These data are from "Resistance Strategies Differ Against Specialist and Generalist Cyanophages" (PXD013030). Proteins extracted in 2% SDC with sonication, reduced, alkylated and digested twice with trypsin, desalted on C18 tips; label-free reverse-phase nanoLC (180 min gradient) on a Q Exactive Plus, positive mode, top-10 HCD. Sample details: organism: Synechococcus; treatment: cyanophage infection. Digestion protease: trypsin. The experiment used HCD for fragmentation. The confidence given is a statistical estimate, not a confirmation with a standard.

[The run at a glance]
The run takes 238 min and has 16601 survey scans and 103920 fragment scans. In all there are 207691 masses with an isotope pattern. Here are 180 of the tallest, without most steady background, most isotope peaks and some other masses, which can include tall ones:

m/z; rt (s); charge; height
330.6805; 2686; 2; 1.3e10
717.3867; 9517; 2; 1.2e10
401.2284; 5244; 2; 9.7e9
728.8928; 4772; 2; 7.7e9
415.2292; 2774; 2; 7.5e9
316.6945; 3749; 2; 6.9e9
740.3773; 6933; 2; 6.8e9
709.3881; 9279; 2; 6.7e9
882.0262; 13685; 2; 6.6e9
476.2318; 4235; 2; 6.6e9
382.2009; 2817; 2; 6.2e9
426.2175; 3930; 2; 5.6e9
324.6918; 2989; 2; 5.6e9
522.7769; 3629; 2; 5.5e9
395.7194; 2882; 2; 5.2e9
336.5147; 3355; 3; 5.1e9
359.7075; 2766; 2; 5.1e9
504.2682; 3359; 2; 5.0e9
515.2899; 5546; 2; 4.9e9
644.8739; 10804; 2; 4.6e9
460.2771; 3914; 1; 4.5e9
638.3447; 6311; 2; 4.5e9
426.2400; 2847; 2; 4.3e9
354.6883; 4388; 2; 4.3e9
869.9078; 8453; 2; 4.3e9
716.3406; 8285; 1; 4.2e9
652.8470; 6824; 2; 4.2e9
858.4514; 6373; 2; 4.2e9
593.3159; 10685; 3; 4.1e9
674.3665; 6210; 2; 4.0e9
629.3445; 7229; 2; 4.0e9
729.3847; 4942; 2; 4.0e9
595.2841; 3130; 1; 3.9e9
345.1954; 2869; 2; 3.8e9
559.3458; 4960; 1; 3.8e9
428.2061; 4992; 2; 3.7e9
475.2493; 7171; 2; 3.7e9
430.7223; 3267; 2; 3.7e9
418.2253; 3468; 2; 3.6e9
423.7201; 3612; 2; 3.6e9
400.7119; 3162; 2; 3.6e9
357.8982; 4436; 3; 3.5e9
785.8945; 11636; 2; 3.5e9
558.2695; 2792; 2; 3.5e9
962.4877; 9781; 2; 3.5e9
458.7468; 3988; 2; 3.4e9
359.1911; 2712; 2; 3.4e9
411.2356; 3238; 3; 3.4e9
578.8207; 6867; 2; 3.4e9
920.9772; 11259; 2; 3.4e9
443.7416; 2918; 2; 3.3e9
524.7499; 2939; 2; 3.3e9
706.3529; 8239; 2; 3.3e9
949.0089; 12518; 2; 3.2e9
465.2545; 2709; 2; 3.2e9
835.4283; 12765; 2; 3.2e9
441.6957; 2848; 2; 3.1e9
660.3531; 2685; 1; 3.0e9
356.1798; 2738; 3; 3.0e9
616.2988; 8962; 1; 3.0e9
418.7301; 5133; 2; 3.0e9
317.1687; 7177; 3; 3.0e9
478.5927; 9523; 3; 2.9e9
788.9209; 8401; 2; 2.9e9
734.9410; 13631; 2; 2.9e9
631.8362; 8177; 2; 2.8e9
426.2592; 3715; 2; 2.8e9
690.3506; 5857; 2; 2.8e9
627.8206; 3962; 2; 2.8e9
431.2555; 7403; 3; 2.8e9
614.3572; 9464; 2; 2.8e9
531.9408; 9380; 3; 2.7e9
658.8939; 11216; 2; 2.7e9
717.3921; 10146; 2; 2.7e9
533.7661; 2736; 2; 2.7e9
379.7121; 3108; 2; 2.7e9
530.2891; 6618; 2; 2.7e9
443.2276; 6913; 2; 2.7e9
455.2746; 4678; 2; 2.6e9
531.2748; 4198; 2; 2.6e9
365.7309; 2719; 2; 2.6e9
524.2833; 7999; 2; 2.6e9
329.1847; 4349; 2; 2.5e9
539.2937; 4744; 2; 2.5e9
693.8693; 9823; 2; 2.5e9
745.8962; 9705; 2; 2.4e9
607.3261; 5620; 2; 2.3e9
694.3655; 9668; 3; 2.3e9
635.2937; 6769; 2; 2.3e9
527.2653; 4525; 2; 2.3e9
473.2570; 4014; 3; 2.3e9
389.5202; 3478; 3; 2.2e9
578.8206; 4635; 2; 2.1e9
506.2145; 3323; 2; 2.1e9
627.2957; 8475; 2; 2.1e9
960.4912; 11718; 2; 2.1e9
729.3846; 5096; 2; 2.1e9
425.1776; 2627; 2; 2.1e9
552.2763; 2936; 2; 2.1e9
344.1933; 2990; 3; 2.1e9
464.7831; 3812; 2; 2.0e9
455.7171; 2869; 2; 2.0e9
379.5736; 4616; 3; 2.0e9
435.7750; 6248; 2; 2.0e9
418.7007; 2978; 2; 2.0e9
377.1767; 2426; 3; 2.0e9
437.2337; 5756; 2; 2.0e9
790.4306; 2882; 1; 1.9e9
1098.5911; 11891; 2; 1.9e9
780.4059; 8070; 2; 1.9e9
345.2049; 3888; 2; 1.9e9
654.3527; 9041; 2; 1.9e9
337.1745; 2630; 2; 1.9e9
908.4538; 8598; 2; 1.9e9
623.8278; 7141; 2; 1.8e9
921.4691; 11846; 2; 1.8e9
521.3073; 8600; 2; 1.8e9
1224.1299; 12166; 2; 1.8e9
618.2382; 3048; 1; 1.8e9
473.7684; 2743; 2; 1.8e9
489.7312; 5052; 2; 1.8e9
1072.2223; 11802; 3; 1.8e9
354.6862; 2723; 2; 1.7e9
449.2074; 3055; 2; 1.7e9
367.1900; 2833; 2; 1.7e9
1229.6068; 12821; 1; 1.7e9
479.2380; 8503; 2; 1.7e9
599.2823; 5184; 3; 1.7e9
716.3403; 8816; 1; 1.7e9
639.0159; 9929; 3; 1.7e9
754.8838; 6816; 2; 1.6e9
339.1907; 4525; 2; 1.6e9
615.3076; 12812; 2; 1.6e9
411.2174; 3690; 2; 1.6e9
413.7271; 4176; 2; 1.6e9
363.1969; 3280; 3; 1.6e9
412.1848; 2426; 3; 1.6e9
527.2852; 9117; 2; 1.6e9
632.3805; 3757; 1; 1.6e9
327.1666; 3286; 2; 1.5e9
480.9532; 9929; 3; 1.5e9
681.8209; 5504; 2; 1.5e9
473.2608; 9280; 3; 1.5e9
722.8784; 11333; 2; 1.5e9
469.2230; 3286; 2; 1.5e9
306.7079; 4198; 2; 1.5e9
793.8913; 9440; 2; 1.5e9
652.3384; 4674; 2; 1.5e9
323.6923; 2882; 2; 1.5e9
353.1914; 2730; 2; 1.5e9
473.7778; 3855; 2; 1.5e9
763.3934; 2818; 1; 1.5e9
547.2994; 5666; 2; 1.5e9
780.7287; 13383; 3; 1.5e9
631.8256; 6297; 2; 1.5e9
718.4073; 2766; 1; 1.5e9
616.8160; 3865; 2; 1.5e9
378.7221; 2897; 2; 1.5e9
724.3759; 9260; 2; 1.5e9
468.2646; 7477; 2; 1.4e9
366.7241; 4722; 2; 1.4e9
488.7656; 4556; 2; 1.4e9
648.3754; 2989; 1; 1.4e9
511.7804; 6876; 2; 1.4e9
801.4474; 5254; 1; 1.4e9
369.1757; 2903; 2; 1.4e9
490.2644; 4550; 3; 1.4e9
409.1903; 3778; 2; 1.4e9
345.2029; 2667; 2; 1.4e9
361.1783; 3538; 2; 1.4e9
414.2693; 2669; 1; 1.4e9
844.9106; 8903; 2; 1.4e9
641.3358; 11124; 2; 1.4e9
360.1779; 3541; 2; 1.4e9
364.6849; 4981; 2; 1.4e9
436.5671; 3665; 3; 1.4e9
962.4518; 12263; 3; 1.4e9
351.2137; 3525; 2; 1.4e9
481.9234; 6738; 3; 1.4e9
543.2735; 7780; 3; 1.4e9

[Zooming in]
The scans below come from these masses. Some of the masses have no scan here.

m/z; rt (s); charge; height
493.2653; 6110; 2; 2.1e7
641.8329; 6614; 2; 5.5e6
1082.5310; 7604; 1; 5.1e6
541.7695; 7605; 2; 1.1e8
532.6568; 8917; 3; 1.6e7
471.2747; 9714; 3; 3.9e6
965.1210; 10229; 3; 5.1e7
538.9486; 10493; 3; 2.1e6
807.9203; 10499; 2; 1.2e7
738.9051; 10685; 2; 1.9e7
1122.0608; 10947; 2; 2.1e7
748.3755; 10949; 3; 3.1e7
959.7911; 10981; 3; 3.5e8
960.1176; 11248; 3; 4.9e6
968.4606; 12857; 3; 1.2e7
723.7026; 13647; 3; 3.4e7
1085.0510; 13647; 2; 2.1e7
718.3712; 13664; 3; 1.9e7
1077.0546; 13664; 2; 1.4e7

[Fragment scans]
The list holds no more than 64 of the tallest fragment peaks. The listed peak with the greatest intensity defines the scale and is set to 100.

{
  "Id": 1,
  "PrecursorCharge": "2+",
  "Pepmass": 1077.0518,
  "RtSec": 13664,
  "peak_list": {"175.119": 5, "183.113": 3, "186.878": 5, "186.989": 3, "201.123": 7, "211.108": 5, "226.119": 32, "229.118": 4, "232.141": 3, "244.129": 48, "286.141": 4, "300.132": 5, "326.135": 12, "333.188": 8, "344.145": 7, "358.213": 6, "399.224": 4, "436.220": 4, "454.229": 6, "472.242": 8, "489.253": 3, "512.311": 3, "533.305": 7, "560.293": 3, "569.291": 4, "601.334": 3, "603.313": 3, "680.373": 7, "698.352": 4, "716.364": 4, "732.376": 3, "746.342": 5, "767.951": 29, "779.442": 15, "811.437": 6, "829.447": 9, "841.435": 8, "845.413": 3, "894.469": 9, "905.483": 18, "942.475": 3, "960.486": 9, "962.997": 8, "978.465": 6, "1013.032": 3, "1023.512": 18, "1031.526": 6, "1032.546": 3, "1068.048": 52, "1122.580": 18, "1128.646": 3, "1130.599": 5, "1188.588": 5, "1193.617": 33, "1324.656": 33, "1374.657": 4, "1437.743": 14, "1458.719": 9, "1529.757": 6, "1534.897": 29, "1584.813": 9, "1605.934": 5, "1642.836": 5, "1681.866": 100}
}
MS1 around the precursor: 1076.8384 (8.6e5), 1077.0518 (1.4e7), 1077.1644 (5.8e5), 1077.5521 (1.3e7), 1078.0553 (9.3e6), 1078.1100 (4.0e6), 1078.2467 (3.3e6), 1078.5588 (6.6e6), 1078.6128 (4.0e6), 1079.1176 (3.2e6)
Marked peaks: 175.12 [y1]; 201.12 [a2]; 211.11 [b2-H2O]; 229.12 [b2]; 232.14 [y2]; 244.13 [internal DK]; 326.14 [b3-H2O]; 333.19 [y3]; 344.15 [b3]; 358.21 [internal PFL]; 454.23 [b4-H2O]; 472.24 [b4]; 489.25 [internal PFLM]; 533.31 [y5]; 560.29 [internal PFLMA]; 569.29 [b5]; 680.37 [y6]; 698.35 [b6-H2O]; 716.36 [b6]; 779.44 [y7]; 811.44 [b7-H2O]; 829.45 [b7]; 841.44 [y15++]; 845.41 [b15-H2O++]; 894.47 [y8]; 905.48 [y16++]; 942.48 [b8-H2O]; 960.49 [b8]; 963.00 [y17++]; 1023.51 [y9]; 1031.53 [b9]; 1068.05 [p-H2O++]; 1122.58 [y10]; 1130.60 [b10]; 1193.62 [y11]; 1324.66 [y12]; 1374.66 [b12]; 1437.74 [y13]; 1584.81 [y14]; 1681.87 [y15]
Best candidate: EVDKPFLMAVEDVFSITGR
Certainty: 99%
Alternatives: none found

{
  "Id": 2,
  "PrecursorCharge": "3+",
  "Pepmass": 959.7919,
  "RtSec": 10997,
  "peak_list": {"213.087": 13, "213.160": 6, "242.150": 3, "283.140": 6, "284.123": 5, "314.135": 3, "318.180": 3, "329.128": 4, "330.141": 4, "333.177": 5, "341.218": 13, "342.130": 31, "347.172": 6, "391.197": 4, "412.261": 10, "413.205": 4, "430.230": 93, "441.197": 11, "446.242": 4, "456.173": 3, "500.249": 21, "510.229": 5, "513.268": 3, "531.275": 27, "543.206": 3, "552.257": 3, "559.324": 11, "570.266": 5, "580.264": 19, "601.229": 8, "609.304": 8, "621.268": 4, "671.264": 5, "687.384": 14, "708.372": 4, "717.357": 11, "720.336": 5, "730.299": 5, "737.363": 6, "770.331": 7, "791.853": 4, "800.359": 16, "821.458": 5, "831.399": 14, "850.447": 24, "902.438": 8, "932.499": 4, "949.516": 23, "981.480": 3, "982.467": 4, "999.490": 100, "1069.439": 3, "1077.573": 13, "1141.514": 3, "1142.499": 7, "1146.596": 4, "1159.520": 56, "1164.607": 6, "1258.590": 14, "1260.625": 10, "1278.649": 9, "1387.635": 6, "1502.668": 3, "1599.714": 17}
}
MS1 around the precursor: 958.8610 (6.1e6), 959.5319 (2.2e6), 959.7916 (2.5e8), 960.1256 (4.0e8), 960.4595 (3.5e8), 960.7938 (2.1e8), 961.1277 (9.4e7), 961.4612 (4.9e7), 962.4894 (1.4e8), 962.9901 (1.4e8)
Marked peaks: 213.09 [internal PD]; 213.16 [b2]; 242.15 [internal LQ]; 283.14 [internal PAN]; 284.12 [internal PGE]; 329.13 [internal C(cam)PA]; 330.14 [internal QSN]; 333.18 [y3]; 341.22 [b3]; 342.13 [internal PDE]; 347.17 [internal QAF]; 391.20 [internal QYV]; 412.26 [b4]; 413.21 [y4-NH3]; 430.23 [y4]; 441.20 [internal PDEV]; 456.17 [internal NPDE]; 500.25 [y9++]; 513.27 [y5-H2O]; 531.28 [y5]; 559.32 [b5]; 570.27 [internal PANWT]; 580.26 [y10++]; 601.23 [internal PDEVC(cam)]; 687.38 [b6]; 717.36 [y6]; 791.85 [y14-NH3++]; 800.36 [y14++]; 831.40 [y7]; 850.45 [b7]; 902.44 [y8]; 949.52 [b8]; 981.48 [y9-H2O]; 982.47 [y9-NH3]; 999.49 [y9]; 1077.57 [b9]; 1141.51 [y10-H2O]; 1142.50 [y10-NH3]; 1146.60 [b10-H2O]; 1159.52 [y10]; 1164.61 [b10]; 1258.59 [y11]; 1278.65 [b11]; 1387.64 [y12]; 1502.67 [y13]; 1599.71 [y14]
Best candidate: VLQAFQYVQSNPDEVC(cam)PANWTPGEK
Certainty: 99%
Alternatives: none found

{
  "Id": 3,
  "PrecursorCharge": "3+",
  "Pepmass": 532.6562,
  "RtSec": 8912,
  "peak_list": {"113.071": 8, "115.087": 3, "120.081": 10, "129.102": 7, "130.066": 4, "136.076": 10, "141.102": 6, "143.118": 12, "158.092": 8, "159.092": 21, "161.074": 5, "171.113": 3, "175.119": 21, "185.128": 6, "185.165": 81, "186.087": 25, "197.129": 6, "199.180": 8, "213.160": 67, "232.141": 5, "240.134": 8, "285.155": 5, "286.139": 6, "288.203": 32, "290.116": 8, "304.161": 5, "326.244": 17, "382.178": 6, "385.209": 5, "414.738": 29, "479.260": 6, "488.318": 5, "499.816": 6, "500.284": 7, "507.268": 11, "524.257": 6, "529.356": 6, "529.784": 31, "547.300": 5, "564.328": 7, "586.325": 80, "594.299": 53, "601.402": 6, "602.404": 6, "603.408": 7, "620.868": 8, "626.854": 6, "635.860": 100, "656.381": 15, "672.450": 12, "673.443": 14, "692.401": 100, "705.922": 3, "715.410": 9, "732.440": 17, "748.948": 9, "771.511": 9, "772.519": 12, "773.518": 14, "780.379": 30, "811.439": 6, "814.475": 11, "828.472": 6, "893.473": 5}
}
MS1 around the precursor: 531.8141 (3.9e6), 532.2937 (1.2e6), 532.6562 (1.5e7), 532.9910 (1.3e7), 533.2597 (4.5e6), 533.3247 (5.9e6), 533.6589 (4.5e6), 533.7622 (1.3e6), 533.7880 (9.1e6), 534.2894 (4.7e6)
Marked peaks: 158.09 [y1-NH3]; 175.12 [y1]; 185.17 [a2]; 213.16 [b2]; 326.24 [b3]; 414.74 [y7++]; 479.26 [y8++]; 529.36 [y4]; 529.78 [y9++]; 586.33 [y10++]; 626.85 [y11-H2O++]; 635.86 [y11++]; 692.40 [y12++]; 748.95 [y13++]; 811.44 [y7-NH3]; 828.47 [y7]
Best candidate: VLIVLTEPSDVVRR
Certainty: 99%
Alternatives: none found

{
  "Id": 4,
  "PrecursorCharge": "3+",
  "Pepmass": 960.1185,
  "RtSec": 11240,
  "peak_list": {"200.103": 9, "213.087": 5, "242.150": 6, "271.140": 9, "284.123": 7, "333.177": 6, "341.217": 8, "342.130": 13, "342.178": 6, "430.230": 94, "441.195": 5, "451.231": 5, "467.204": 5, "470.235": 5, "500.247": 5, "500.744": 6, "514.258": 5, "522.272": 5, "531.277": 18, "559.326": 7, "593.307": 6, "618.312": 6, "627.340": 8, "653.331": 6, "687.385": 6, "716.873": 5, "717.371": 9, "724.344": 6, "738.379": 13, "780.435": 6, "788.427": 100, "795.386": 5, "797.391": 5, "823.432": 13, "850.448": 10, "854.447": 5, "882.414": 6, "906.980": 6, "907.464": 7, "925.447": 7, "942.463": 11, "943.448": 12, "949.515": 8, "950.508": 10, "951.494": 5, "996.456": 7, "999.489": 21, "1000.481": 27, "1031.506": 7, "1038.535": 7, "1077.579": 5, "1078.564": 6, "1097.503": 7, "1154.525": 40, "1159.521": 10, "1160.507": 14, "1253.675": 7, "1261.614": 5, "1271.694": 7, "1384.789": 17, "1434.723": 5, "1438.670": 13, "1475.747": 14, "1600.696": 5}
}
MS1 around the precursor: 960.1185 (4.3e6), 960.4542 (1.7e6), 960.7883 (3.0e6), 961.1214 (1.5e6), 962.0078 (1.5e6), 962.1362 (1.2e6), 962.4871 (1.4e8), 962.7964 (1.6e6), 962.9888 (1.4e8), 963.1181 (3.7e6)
Compared with scan 2, this peptide measures about 0.98 Da heavier. Recurring here: that scan's b5, b6, b7, b8, b9, y3, y4 and y5. Moved by the same mass, divided by the ion's charge: that scan's y9 to 1000.48, y9++ to 500.74, y10 to 1160.51, y14 to 1600.70.
Marked peaks: 284.12 [internal PAN(deam)]; 333.18 [y3]; 341.22 [b3]; 342.13 [internal PDE]; 430.23 [y4]; 500.74 [y9++]; 514.26 [y5-NH3]; 531.28 [y5]; 559.33 [b5]; 687.39 [b6]; 850.45 [b7]; 949.52 [b8]; 1000.48 [y9]; 1077.58 [b9]; 1160.51 [y10]; 1261.61 [b11-NH3]; 1600.70 [y14]
Best candidate: VLQAFQYVQSNPDEVC(cam)PAN(deam)WTPGEK
Certainty: 85%
Alternatives: VLQAFQYVQSN(deam)PDEVC(cam)PANWTPGEK - 5%
Localization is not certain.

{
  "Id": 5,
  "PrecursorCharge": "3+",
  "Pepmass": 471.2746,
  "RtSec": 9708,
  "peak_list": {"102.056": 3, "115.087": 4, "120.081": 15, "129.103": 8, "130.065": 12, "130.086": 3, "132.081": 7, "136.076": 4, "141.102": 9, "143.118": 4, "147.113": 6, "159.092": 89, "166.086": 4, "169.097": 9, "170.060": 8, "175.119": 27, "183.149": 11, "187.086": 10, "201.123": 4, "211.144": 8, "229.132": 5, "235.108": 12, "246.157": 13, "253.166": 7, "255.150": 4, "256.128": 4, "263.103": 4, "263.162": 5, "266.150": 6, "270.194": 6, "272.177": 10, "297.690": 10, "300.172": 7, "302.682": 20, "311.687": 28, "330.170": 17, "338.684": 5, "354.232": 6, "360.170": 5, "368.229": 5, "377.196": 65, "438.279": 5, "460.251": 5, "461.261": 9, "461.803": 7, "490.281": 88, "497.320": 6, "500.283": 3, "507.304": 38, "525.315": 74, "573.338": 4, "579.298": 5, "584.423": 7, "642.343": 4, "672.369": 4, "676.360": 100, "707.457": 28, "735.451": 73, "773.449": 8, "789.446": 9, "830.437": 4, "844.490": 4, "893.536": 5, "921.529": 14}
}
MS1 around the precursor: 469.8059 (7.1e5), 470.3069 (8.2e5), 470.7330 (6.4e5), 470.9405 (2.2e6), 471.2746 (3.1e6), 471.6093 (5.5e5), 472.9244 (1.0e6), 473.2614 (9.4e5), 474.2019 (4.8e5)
Marked peaks: 141.10 [internal PA-CO]; 159.09 [imm. W]; 169.10 [internal PA]; 175.12 [y1]; 183.15 [internal PL-CO]; 211.14 [internal PL]; 229.13 [y2-NH3]; 246.16 [y2]; 253.17 [b2-NH3]; 256.13 [internal PAS]; 263.16 [b5++]; 270.19 [b2]; 272.18 [internal LW-CO]; 300.17 [internal LW]; 302.68 [b6-H2O++]; 311.69 [b6++]; 330.17 [y5-NH3++]; 338.68 [y5++]; 360.17 [y3-NH3]; 368.23 [b7++]; 377.20 [y3]; 438.28 [b4]; 490.28 [y4]; 497.32 [a5]; 507.30 [b5-H2O]; 525.32 [b5]; 676.36 [y5]; 707.46 [a7]; 735.45 [b7]; 789.45 [y6]; 893.54 [a8]; 921.53 [b8]
Best candidate: LRPASPLWLMAR selected as M+1
Certainty: 99%
Alternatives: none found

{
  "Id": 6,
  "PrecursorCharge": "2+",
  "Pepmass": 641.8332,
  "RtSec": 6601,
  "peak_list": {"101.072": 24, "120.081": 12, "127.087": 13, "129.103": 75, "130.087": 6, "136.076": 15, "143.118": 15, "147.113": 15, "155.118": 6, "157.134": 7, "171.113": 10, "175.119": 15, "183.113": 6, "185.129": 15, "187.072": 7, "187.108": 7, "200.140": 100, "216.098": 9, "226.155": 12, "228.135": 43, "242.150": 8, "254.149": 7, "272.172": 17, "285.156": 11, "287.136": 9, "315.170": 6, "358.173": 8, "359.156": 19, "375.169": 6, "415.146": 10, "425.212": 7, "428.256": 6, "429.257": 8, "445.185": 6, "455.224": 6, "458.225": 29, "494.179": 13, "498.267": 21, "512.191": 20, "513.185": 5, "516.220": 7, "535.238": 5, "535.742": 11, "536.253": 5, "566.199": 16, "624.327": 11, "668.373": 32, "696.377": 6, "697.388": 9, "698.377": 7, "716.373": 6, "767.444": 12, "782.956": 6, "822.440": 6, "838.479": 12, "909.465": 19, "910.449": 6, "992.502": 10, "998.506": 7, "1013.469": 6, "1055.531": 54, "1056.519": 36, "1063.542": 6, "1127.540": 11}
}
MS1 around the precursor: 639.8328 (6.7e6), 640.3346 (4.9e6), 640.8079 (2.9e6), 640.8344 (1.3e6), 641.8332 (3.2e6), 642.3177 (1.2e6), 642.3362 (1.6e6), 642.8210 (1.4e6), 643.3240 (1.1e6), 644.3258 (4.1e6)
Marked peaks: 101.07 [a1]; 175.12 [y1]; 200.14 [a2]; 228.14 [b2]; 272.17 [y2]; 285.16 [b3]; 445.19 [b4]; 498.27 [y4]; 516.22 [b5]; 668.37 [y6]; 767.44 [y7]; 838.48 [y8]; 998.51 [y9]; 1055.53 [y10]
Best candidate: (cam)-AVGC(cam)AVGLPEPR
Certainty: 65%
Alternatives: something else - 35%

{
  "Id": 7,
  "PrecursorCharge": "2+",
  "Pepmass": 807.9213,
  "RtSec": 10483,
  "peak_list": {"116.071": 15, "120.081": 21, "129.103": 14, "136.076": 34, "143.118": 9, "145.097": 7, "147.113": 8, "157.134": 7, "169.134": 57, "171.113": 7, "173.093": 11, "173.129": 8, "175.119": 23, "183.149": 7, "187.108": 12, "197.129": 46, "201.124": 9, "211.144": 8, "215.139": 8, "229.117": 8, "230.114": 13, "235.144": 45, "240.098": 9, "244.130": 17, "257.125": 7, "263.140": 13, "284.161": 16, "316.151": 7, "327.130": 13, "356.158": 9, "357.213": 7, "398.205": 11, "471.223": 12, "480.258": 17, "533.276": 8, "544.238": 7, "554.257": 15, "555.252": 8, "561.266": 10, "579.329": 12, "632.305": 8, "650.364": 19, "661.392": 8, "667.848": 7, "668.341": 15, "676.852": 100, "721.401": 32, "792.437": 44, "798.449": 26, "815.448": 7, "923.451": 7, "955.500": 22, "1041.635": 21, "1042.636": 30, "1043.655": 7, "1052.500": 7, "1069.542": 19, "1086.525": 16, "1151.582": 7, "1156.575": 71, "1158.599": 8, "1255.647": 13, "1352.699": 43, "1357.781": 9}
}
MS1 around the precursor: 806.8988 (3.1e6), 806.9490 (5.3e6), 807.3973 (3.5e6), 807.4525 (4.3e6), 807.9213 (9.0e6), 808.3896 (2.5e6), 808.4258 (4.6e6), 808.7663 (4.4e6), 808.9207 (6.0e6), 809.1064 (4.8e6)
Marked peaks: 120.08 [imm. F]; 136.08 [imm. Y]; 143.12 [internal AV-CO]; 169.13 [internal VP-CO]; 171.11 [internal AV]; 175.12 [y1]; 187.11 [internal VS]; 197.13 [internal VP]; 235.14 [a2]; 263.14 [b2]; 284.16 [internal PVS]; 398.21 [internal PVSN]; 480.26 [y4]; 561.27 [internal PVSNY]; 579.33 [y5]; 632.31 [internal PVSNYA]; 650.36 [y6]; 667.85 [y13-H2O++]; 668.34 [y13-NH3++]; 676.85 [y13++]; 721.40 [y7]; 792.44 [y8]; 955.50 [y9]; 1069.54 [y10]; 1156.58 [y11]; 1255.65 [y12]; 1352.70 [y13]
Best candidate: YVPVSNYAAAVSAFR
Certainty: 99%
Alternatives: none found

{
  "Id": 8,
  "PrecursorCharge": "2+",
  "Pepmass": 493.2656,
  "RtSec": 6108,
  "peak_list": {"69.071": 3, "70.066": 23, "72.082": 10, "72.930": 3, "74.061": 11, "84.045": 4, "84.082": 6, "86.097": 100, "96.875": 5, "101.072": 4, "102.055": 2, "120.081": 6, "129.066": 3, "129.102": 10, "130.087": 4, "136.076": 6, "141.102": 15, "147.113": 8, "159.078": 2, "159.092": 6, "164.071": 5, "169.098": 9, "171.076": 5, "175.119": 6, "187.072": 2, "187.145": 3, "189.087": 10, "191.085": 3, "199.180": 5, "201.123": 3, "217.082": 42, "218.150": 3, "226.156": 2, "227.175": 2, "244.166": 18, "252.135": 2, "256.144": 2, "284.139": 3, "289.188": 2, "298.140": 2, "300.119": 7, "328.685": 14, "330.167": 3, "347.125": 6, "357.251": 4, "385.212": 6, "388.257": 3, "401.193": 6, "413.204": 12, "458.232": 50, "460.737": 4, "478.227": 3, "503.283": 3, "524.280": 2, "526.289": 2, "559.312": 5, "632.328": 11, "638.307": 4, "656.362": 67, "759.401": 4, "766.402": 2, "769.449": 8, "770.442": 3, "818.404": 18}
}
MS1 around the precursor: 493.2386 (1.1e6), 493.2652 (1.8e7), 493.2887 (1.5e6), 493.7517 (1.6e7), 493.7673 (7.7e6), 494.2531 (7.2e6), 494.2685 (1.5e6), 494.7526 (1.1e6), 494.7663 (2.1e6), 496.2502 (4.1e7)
Marked peaks: 70.07 [imm. P]; 74.06 [a1]; 84.08 [imm. K-NH3]; 86.10 [imm. L/I]; 129.10 [y1-H2O]; 130.09 [y1-NH3]; 147.11 [y1]; 189.09 [a2]; 217.08 [b2]; 226.16 [y2-H2O]; 244.17 [y2]; 300.12 [internal PSD]; 328.69 [y6++]; 330.17 [b3]; 357.25 [y3]; 413.20 [internal DIPS]; 559.31 [y5]; 656.36 [y6]; 769.45 [y7]
Best candidate: TDIPSDLPK
Certainty: 99%
Alternatives: none found
Another precursor seems to contribute: APWEDVAAK [z=2] - 169.10 [b2]; 218.15 [y2]; 289.19 [y3]; 388.26 [y4]; 503.28 [y5]; 632.33 [y6]; 818.40 [y7]

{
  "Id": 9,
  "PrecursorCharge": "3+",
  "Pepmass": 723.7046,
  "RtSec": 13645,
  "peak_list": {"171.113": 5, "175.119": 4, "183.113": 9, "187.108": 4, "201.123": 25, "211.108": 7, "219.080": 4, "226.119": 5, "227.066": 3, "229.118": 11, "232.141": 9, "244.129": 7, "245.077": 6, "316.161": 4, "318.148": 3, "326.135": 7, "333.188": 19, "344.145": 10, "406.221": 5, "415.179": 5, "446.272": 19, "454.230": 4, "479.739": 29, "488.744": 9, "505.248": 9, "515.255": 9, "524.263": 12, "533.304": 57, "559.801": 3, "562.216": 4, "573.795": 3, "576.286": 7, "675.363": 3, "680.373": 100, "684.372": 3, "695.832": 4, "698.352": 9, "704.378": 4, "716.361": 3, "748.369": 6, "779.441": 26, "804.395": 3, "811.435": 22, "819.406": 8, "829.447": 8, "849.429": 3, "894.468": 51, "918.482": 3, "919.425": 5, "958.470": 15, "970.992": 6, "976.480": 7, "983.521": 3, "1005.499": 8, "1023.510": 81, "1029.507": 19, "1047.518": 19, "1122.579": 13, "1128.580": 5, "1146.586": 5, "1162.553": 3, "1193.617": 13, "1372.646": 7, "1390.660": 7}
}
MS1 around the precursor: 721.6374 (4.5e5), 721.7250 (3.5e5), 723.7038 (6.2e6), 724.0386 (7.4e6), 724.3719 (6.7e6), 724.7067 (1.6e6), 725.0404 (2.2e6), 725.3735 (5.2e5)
Relative to scan 1, the neutral mass is about 16.00 Da heavier. Recurring here: scan 1's y3, y5, y6, y7, y8, y9, y10 and y11. Moved by the same mass, divided by the ion's charge: that scan's b8 to 976.48, b9 to 1047.52, b10 to 1146.59, b12 to 1390.66, y15++ to 849.43.
Marked peaks: 171.11 [internal AV]; 175.12 [y1]; 201.12 [a2]; 211.11 [b2-H2O]; 219.08 [internal M(ox)A]; 227.07 [internal ED-H2O]; 229.12 [b2]; 232.14 [y2]; 244.13 [internal DK]; 245.08 [internal ED]; 316.16 [y3-NH3]; 318.15 [internal M(ox)AV]; 326.14 [b3-H2O]; 333.19 [y3]; 344.15 [b3]; 406.22 [b7-H2O++]; 446.27 [y4]; 454.23 [b4-H2O]; 479.74 [b8-H2O++]; 488.74 [b8++]; 505.25 [internal PFLM(ox)]; 515.26 [b9-H2O++]; 524.26 [b9++]; 533.30 [y5]; 573.80 [b10++]; 576.29 [internal PFLM(ox)A]; 680.37 [y6]; 695.83 [b12++]; 698.35 [b6-H2O]; 716.36 [b6]; 779.44 [y7]; 811.44 [b7-H2O]; 829.45 [b7]; 849.43 [y15++]; 894.47 [y8]; 958.47 [b8-H2O]; 970.99 [y17++]; 976.48 [b8]; 983.52 [b9-CH4SO]; 1005.50 [y9-H2O]; 1023.51 [y9]; 1029.51 [b9-H2O]; 1047.52 [b9]; 1122.58 [y10]; 1128.58 [b10-H2O]; 1146.59 [b10]; 1193.62 [y11]; 1372.65 [b12-H2O]; 1390.66 [b12]
Best candidate: EVDKPFLM(ox)AVEDVFSITGR
Certainty: 99%
Alternatives: none found

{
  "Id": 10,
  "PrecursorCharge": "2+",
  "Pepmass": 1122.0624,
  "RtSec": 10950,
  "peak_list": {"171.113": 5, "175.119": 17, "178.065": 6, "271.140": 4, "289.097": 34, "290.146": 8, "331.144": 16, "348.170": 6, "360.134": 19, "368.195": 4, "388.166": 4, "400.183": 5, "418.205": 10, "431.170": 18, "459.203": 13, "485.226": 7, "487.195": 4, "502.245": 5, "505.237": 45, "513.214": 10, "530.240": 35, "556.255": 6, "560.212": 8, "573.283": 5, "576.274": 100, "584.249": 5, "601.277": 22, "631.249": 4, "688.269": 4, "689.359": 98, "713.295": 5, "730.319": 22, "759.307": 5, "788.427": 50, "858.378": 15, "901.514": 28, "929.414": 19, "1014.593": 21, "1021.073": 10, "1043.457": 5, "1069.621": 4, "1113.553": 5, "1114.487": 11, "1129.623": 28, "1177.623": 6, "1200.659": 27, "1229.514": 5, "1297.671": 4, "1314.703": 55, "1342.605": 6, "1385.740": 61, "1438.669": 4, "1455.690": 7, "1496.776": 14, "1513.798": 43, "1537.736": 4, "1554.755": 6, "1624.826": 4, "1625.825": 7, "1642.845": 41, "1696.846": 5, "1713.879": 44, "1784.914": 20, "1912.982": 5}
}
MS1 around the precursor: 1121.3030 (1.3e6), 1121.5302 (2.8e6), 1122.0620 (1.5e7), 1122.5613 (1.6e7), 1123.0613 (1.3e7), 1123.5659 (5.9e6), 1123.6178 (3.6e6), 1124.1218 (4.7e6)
Marked peaks: 171.11 [b2]; 175.12 [y1]; 271.14 [internal QAA]; 289.10 [internal C(cam)Q]; 290.15 [y2]; 331.14 [b3]; 360.13 [internal C(cam)QA]; 388.17 [internal VC(cam)Q]; 400.18 [internal QAAE]; 418.21 [y3]; 431.17 [internal C(cam)QAA]; 459.20 [b4]; 502.25 [a5]; 505.24 [y4]; 513.21 [b5-NH3]; 530.24 [b5]; 573.28 [a6]; 576.27 [y5]; 584.25 [b6-NH3]; 601.28 [b6]; 689.36 [y6]; 713.30 [b7-NH3]; 730.32 [b7]; 788.43 [y7]; 858.38 [b8]; 901.51 [y8]; 929.41 [b9]; 1014.59 [y9]; 1043.46 [b10]; 1113.55 [p-NH3++]; 1114.49 [b11]; 1129.62 [y10]; 1200.66 [y11]; 1229.51 [b12]; 1297.67 [y12-NH3]; 1314.70 [y12]; 1342.61 [b13]; 1385.74 [y13]; 1438.67 [b14-NH3]; 1455.69 [b14]; 1496.78 [y14-NH3]; 1513.80 [y14]; 1537.74 [b15-NH3]; 1554.76 [b15]; 1624.83 [y15-H2O]; 1625.83 [y15-NH3]; 1642.85 [y15]; 1696.85 [y16-NH3]; 1713.88 [y16]; 1784.91 [y17]; 1912.98 [y18]
Best candidate: AVC(cam)QAAEQANADLLVIASQDR
Certainty: 99%
Alternatives: none found

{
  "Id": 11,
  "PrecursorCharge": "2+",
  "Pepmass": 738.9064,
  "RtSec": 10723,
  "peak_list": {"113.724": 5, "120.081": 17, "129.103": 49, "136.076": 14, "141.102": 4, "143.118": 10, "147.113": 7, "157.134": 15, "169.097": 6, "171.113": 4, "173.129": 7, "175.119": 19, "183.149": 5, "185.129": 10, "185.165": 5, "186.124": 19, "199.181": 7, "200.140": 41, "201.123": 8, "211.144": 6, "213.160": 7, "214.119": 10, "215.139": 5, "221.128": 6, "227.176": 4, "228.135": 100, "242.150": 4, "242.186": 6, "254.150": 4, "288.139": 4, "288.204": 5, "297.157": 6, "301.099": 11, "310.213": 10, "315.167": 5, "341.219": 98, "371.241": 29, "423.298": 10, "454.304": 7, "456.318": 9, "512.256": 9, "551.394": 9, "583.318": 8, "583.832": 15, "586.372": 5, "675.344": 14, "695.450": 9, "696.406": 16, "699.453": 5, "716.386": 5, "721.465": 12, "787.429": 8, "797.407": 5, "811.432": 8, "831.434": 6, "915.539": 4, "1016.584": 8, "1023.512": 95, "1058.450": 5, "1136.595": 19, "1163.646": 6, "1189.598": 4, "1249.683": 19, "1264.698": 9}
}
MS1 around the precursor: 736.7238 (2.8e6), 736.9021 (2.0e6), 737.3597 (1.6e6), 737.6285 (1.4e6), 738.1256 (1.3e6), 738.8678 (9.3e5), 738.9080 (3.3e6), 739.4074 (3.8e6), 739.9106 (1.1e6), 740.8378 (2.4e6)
Marked peaks: nothing assigned
Best candidate: no reliable match

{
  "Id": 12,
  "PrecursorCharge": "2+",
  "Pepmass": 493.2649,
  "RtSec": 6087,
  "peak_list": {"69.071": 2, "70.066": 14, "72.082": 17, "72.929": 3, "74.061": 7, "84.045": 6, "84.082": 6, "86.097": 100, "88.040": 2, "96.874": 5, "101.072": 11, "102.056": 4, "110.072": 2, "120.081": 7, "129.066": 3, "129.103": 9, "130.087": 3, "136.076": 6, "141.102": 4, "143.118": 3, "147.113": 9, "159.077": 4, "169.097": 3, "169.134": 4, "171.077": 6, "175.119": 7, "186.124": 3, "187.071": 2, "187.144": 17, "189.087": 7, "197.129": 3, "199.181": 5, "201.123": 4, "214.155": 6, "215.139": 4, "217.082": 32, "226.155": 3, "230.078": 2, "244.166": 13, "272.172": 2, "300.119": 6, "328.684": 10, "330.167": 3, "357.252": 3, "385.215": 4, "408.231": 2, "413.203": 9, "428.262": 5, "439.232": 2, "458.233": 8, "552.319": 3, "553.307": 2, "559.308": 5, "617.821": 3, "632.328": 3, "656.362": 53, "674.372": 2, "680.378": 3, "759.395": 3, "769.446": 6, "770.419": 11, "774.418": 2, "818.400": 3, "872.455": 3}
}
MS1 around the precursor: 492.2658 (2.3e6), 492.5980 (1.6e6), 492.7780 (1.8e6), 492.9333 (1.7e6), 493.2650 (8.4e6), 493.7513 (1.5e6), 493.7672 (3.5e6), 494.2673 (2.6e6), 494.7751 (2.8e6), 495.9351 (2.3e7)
The same precursor as scan 8 and at about the same time. Recurring here: scan 8's b3, y1, y2, y3, y5, y6, y6++ and y7.
Marked peaks: 70.07 [imm. P]; 74.06 [a1]; 84.08 [imm. K-NH3]; 86.10 [imm. L/I]; 88.04 [imm. D]; 129.10 [y1-H2O]; 130.09 [y1-NH3]; 147.11 [y1]; 189.09 [a2]; 217.08 [b2]; 226.16 [y2-H2O]; 244.17 [y2]; 300.12 [internal PSD]; 328.68 [y6++]; 330.17 [b3]; 357.25 [y3]; 413.20 [internal DIPS]; 559.31 [y5]; 656.36 [y6]; 769.45 [y7]
Best candidate: TDIPSDLPK
Certainty: 99%
Alternatives: none found

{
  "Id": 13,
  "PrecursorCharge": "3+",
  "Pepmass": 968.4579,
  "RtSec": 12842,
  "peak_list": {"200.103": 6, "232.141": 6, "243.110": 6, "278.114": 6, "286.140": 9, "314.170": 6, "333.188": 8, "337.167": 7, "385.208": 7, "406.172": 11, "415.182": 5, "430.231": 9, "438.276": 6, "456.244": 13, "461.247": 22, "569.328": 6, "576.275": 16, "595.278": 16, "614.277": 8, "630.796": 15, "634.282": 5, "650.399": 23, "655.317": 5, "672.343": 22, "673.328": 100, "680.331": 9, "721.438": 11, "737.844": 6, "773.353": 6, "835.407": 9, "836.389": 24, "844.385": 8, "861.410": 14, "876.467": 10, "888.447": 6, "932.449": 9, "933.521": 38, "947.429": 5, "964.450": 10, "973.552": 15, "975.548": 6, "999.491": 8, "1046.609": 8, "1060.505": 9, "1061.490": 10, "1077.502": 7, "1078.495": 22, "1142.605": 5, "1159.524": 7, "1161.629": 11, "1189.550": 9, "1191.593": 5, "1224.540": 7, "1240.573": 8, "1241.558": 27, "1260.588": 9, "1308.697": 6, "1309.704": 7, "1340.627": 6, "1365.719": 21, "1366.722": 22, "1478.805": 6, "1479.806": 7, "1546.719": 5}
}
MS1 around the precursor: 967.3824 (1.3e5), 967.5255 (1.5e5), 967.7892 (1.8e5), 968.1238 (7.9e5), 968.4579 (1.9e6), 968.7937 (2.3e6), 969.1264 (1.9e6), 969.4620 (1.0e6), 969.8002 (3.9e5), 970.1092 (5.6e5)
Marked peaks: 430.23 [y4]; 438.28 [b4]; 876.47 [b7]; 975.55 [b8]; 999.49 [y9]; 1159.52 [y10]; 1224.54 [y21-H2O++]; 1240.57 [y11-H2O]; 1241.56 [y11-NH3]
Best candidate: (+26)-VLQAFQYVQSNPDEVC(cam)PANWTPGEK
Certainty: 35%
Alternatives: something else - 65%

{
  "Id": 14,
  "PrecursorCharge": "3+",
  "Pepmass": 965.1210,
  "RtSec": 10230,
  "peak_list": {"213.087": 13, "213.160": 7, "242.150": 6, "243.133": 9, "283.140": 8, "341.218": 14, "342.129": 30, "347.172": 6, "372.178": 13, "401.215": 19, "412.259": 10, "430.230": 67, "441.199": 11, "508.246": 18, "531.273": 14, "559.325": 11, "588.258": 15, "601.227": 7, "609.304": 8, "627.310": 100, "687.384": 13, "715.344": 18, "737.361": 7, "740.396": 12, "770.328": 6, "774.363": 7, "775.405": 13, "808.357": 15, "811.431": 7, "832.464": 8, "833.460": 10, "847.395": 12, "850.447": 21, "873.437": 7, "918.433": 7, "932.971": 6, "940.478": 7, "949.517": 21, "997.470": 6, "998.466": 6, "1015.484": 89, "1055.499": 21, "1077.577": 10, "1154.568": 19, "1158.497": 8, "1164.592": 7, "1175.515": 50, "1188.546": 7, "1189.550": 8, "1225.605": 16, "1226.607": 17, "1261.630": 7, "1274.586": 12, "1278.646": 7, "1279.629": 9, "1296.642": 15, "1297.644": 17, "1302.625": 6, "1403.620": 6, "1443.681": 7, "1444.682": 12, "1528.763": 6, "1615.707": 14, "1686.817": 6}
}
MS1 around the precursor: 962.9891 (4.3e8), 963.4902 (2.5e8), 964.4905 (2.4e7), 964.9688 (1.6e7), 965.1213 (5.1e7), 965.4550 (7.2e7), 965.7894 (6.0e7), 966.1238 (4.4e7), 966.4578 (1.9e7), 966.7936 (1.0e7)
Against scan 2, the neutral mass is about 15.99 Da heavier. Recurring here: scan 2's b5, b6, b7, b8, b9, b11, y4 and y5. Shifted by that mass, divided by the ion's charge: that scan's y7 to 847.40, y8 to 918.43, y9 to 1015.48, y9++ to 508.25, y10 to 1175.52.
Marked peaks: 213.09 [internal PD]; 213.16 [b2]; 242.15 [internal LQ]; 283.14 [internal PAN]; 341.22 [b3]; 342.13 [internal PDE]; 347.17 [internal QAF]; 412.26 [b4]; 430.23 [y4]; 441.20 [internal PDEV]; 508.25 [y9++]; 531.27 [y5]; 559.33 [b5]; 588.26 [y10++]; 601.23 [internal PDEVC(cam)]; 687.38 [b6]; 715.34 [y6-H2O]; 808.36 [y14++]; 847.40 [y7]; 850.45 [b7]; 918.43 [y8]; 949.52 [b8]; 997.47 [y9-H2O]; 998.47 [y9-NH3]; 1015.48 [y9]; 1077.58 [b9]; 1158.50 [y10-NH3]; 1175.52 [y10]; 1261.63 [b11-NH3]; 1274.59 [y11]; 1278.65 [b11]; 1403.62 [y12]; 1615.71 [y14]
Best candidate: VLQAFQYVQSNPDEVC(cam)PANW(ox)TPGEK
Certainty: 75%
Alternatives: something else - 25%

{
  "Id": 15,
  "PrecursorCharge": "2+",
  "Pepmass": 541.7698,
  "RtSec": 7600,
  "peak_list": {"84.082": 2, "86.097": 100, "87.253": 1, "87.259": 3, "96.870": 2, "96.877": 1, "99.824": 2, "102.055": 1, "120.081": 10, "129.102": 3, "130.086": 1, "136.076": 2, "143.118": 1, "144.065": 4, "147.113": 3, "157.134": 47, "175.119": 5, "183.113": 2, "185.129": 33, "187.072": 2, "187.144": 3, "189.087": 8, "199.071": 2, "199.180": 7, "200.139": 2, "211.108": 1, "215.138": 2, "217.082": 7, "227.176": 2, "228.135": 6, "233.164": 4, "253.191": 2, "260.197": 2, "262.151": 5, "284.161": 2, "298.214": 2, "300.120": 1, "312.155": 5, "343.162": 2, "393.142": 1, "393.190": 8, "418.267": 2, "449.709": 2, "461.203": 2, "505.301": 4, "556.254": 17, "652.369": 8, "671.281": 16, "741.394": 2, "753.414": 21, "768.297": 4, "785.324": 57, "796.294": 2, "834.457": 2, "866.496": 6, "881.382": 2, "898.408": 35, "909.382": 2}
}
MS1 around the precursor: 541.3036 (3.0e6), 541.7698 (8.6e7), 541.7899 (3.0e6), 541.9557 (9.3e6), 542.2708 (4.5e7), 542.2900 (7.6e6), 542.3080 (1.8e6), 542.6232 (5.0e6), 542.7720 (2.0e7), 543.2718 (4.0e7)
Marked peaks: 86.10 [imm. L/I]; 136.08 [imm. Y]; 157.13 [a2]; 175.12 [y1]; 185.13 [b2]; 199.18 [internal LI-CO]; 200.14 [internal IN-CO]; 227.18 [internal LI]; 228.14 [internal IN]; 262.15 [y2]; 298.21 [b3]; 343.16 [internal IND]; 393.14 [internal NDY]; 393.19 [y3]; 449.71 [y7++]; 556.25 [y4]; 671.28 [y5]; 768.30 [y6-NH3]; 785.32 [y6]; 881.38 [y7-NH3]; 898.41 [y7]
Best candidate: ALINDYMSR
Certainty: 99%
Alternatives: none found

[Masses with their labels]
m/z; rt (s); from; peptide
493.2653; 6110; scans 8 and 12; TDIPSDLPK
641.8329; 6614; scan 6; (cam)-AVGC(cam)AVGLPEPR (uncertain)
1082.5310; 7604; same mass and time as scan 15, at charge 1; ALINDYMSR
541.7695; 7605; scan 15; ALINDYMSR
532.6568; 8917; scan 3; VLIVLTEPSDVVRR
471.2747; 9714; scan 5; LRPASPLWLMAR selected as M+1
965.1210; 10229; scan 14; VLQAFQYVQSNPDEVC(cam)PANW(ox)TPGEK (uncertain)
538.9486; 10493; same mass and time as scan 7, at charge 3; YVPVSNYAAAVSAFR
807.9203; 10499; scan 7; YVPVSNYAAAVSAFR
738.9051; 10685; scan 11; unassigned
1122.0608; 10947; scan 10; AVC(cam)QAAEQANADLLVIASQDR
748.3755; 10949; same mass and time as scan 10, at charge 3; AVC(cam)QAAEQANADLLVIASQDR
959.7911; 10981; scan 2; VLQAFQYVQSNPDEVC(cam)PANWTPGEK
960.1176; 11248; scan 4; VLQAFQYVQSNPDEVC(cam)PAN(deam)WTPGEK (site uncertain)
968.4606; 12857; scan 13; (+26)-VLQAFQYVQSNPDEVC(cam)PANWTPGEK (only a guess)
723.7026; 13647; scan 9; EVDKPFLM(ox)AVEDVFSITGR
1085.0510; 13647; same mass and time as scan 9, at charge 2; EVDKPFLM(ox)AVEDVFSITGR
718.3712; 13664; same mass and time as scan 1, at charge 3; EVDKPFLMAVEDVFSITGR
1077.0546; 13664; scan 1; EVDKPFLMAVEDVFSITGR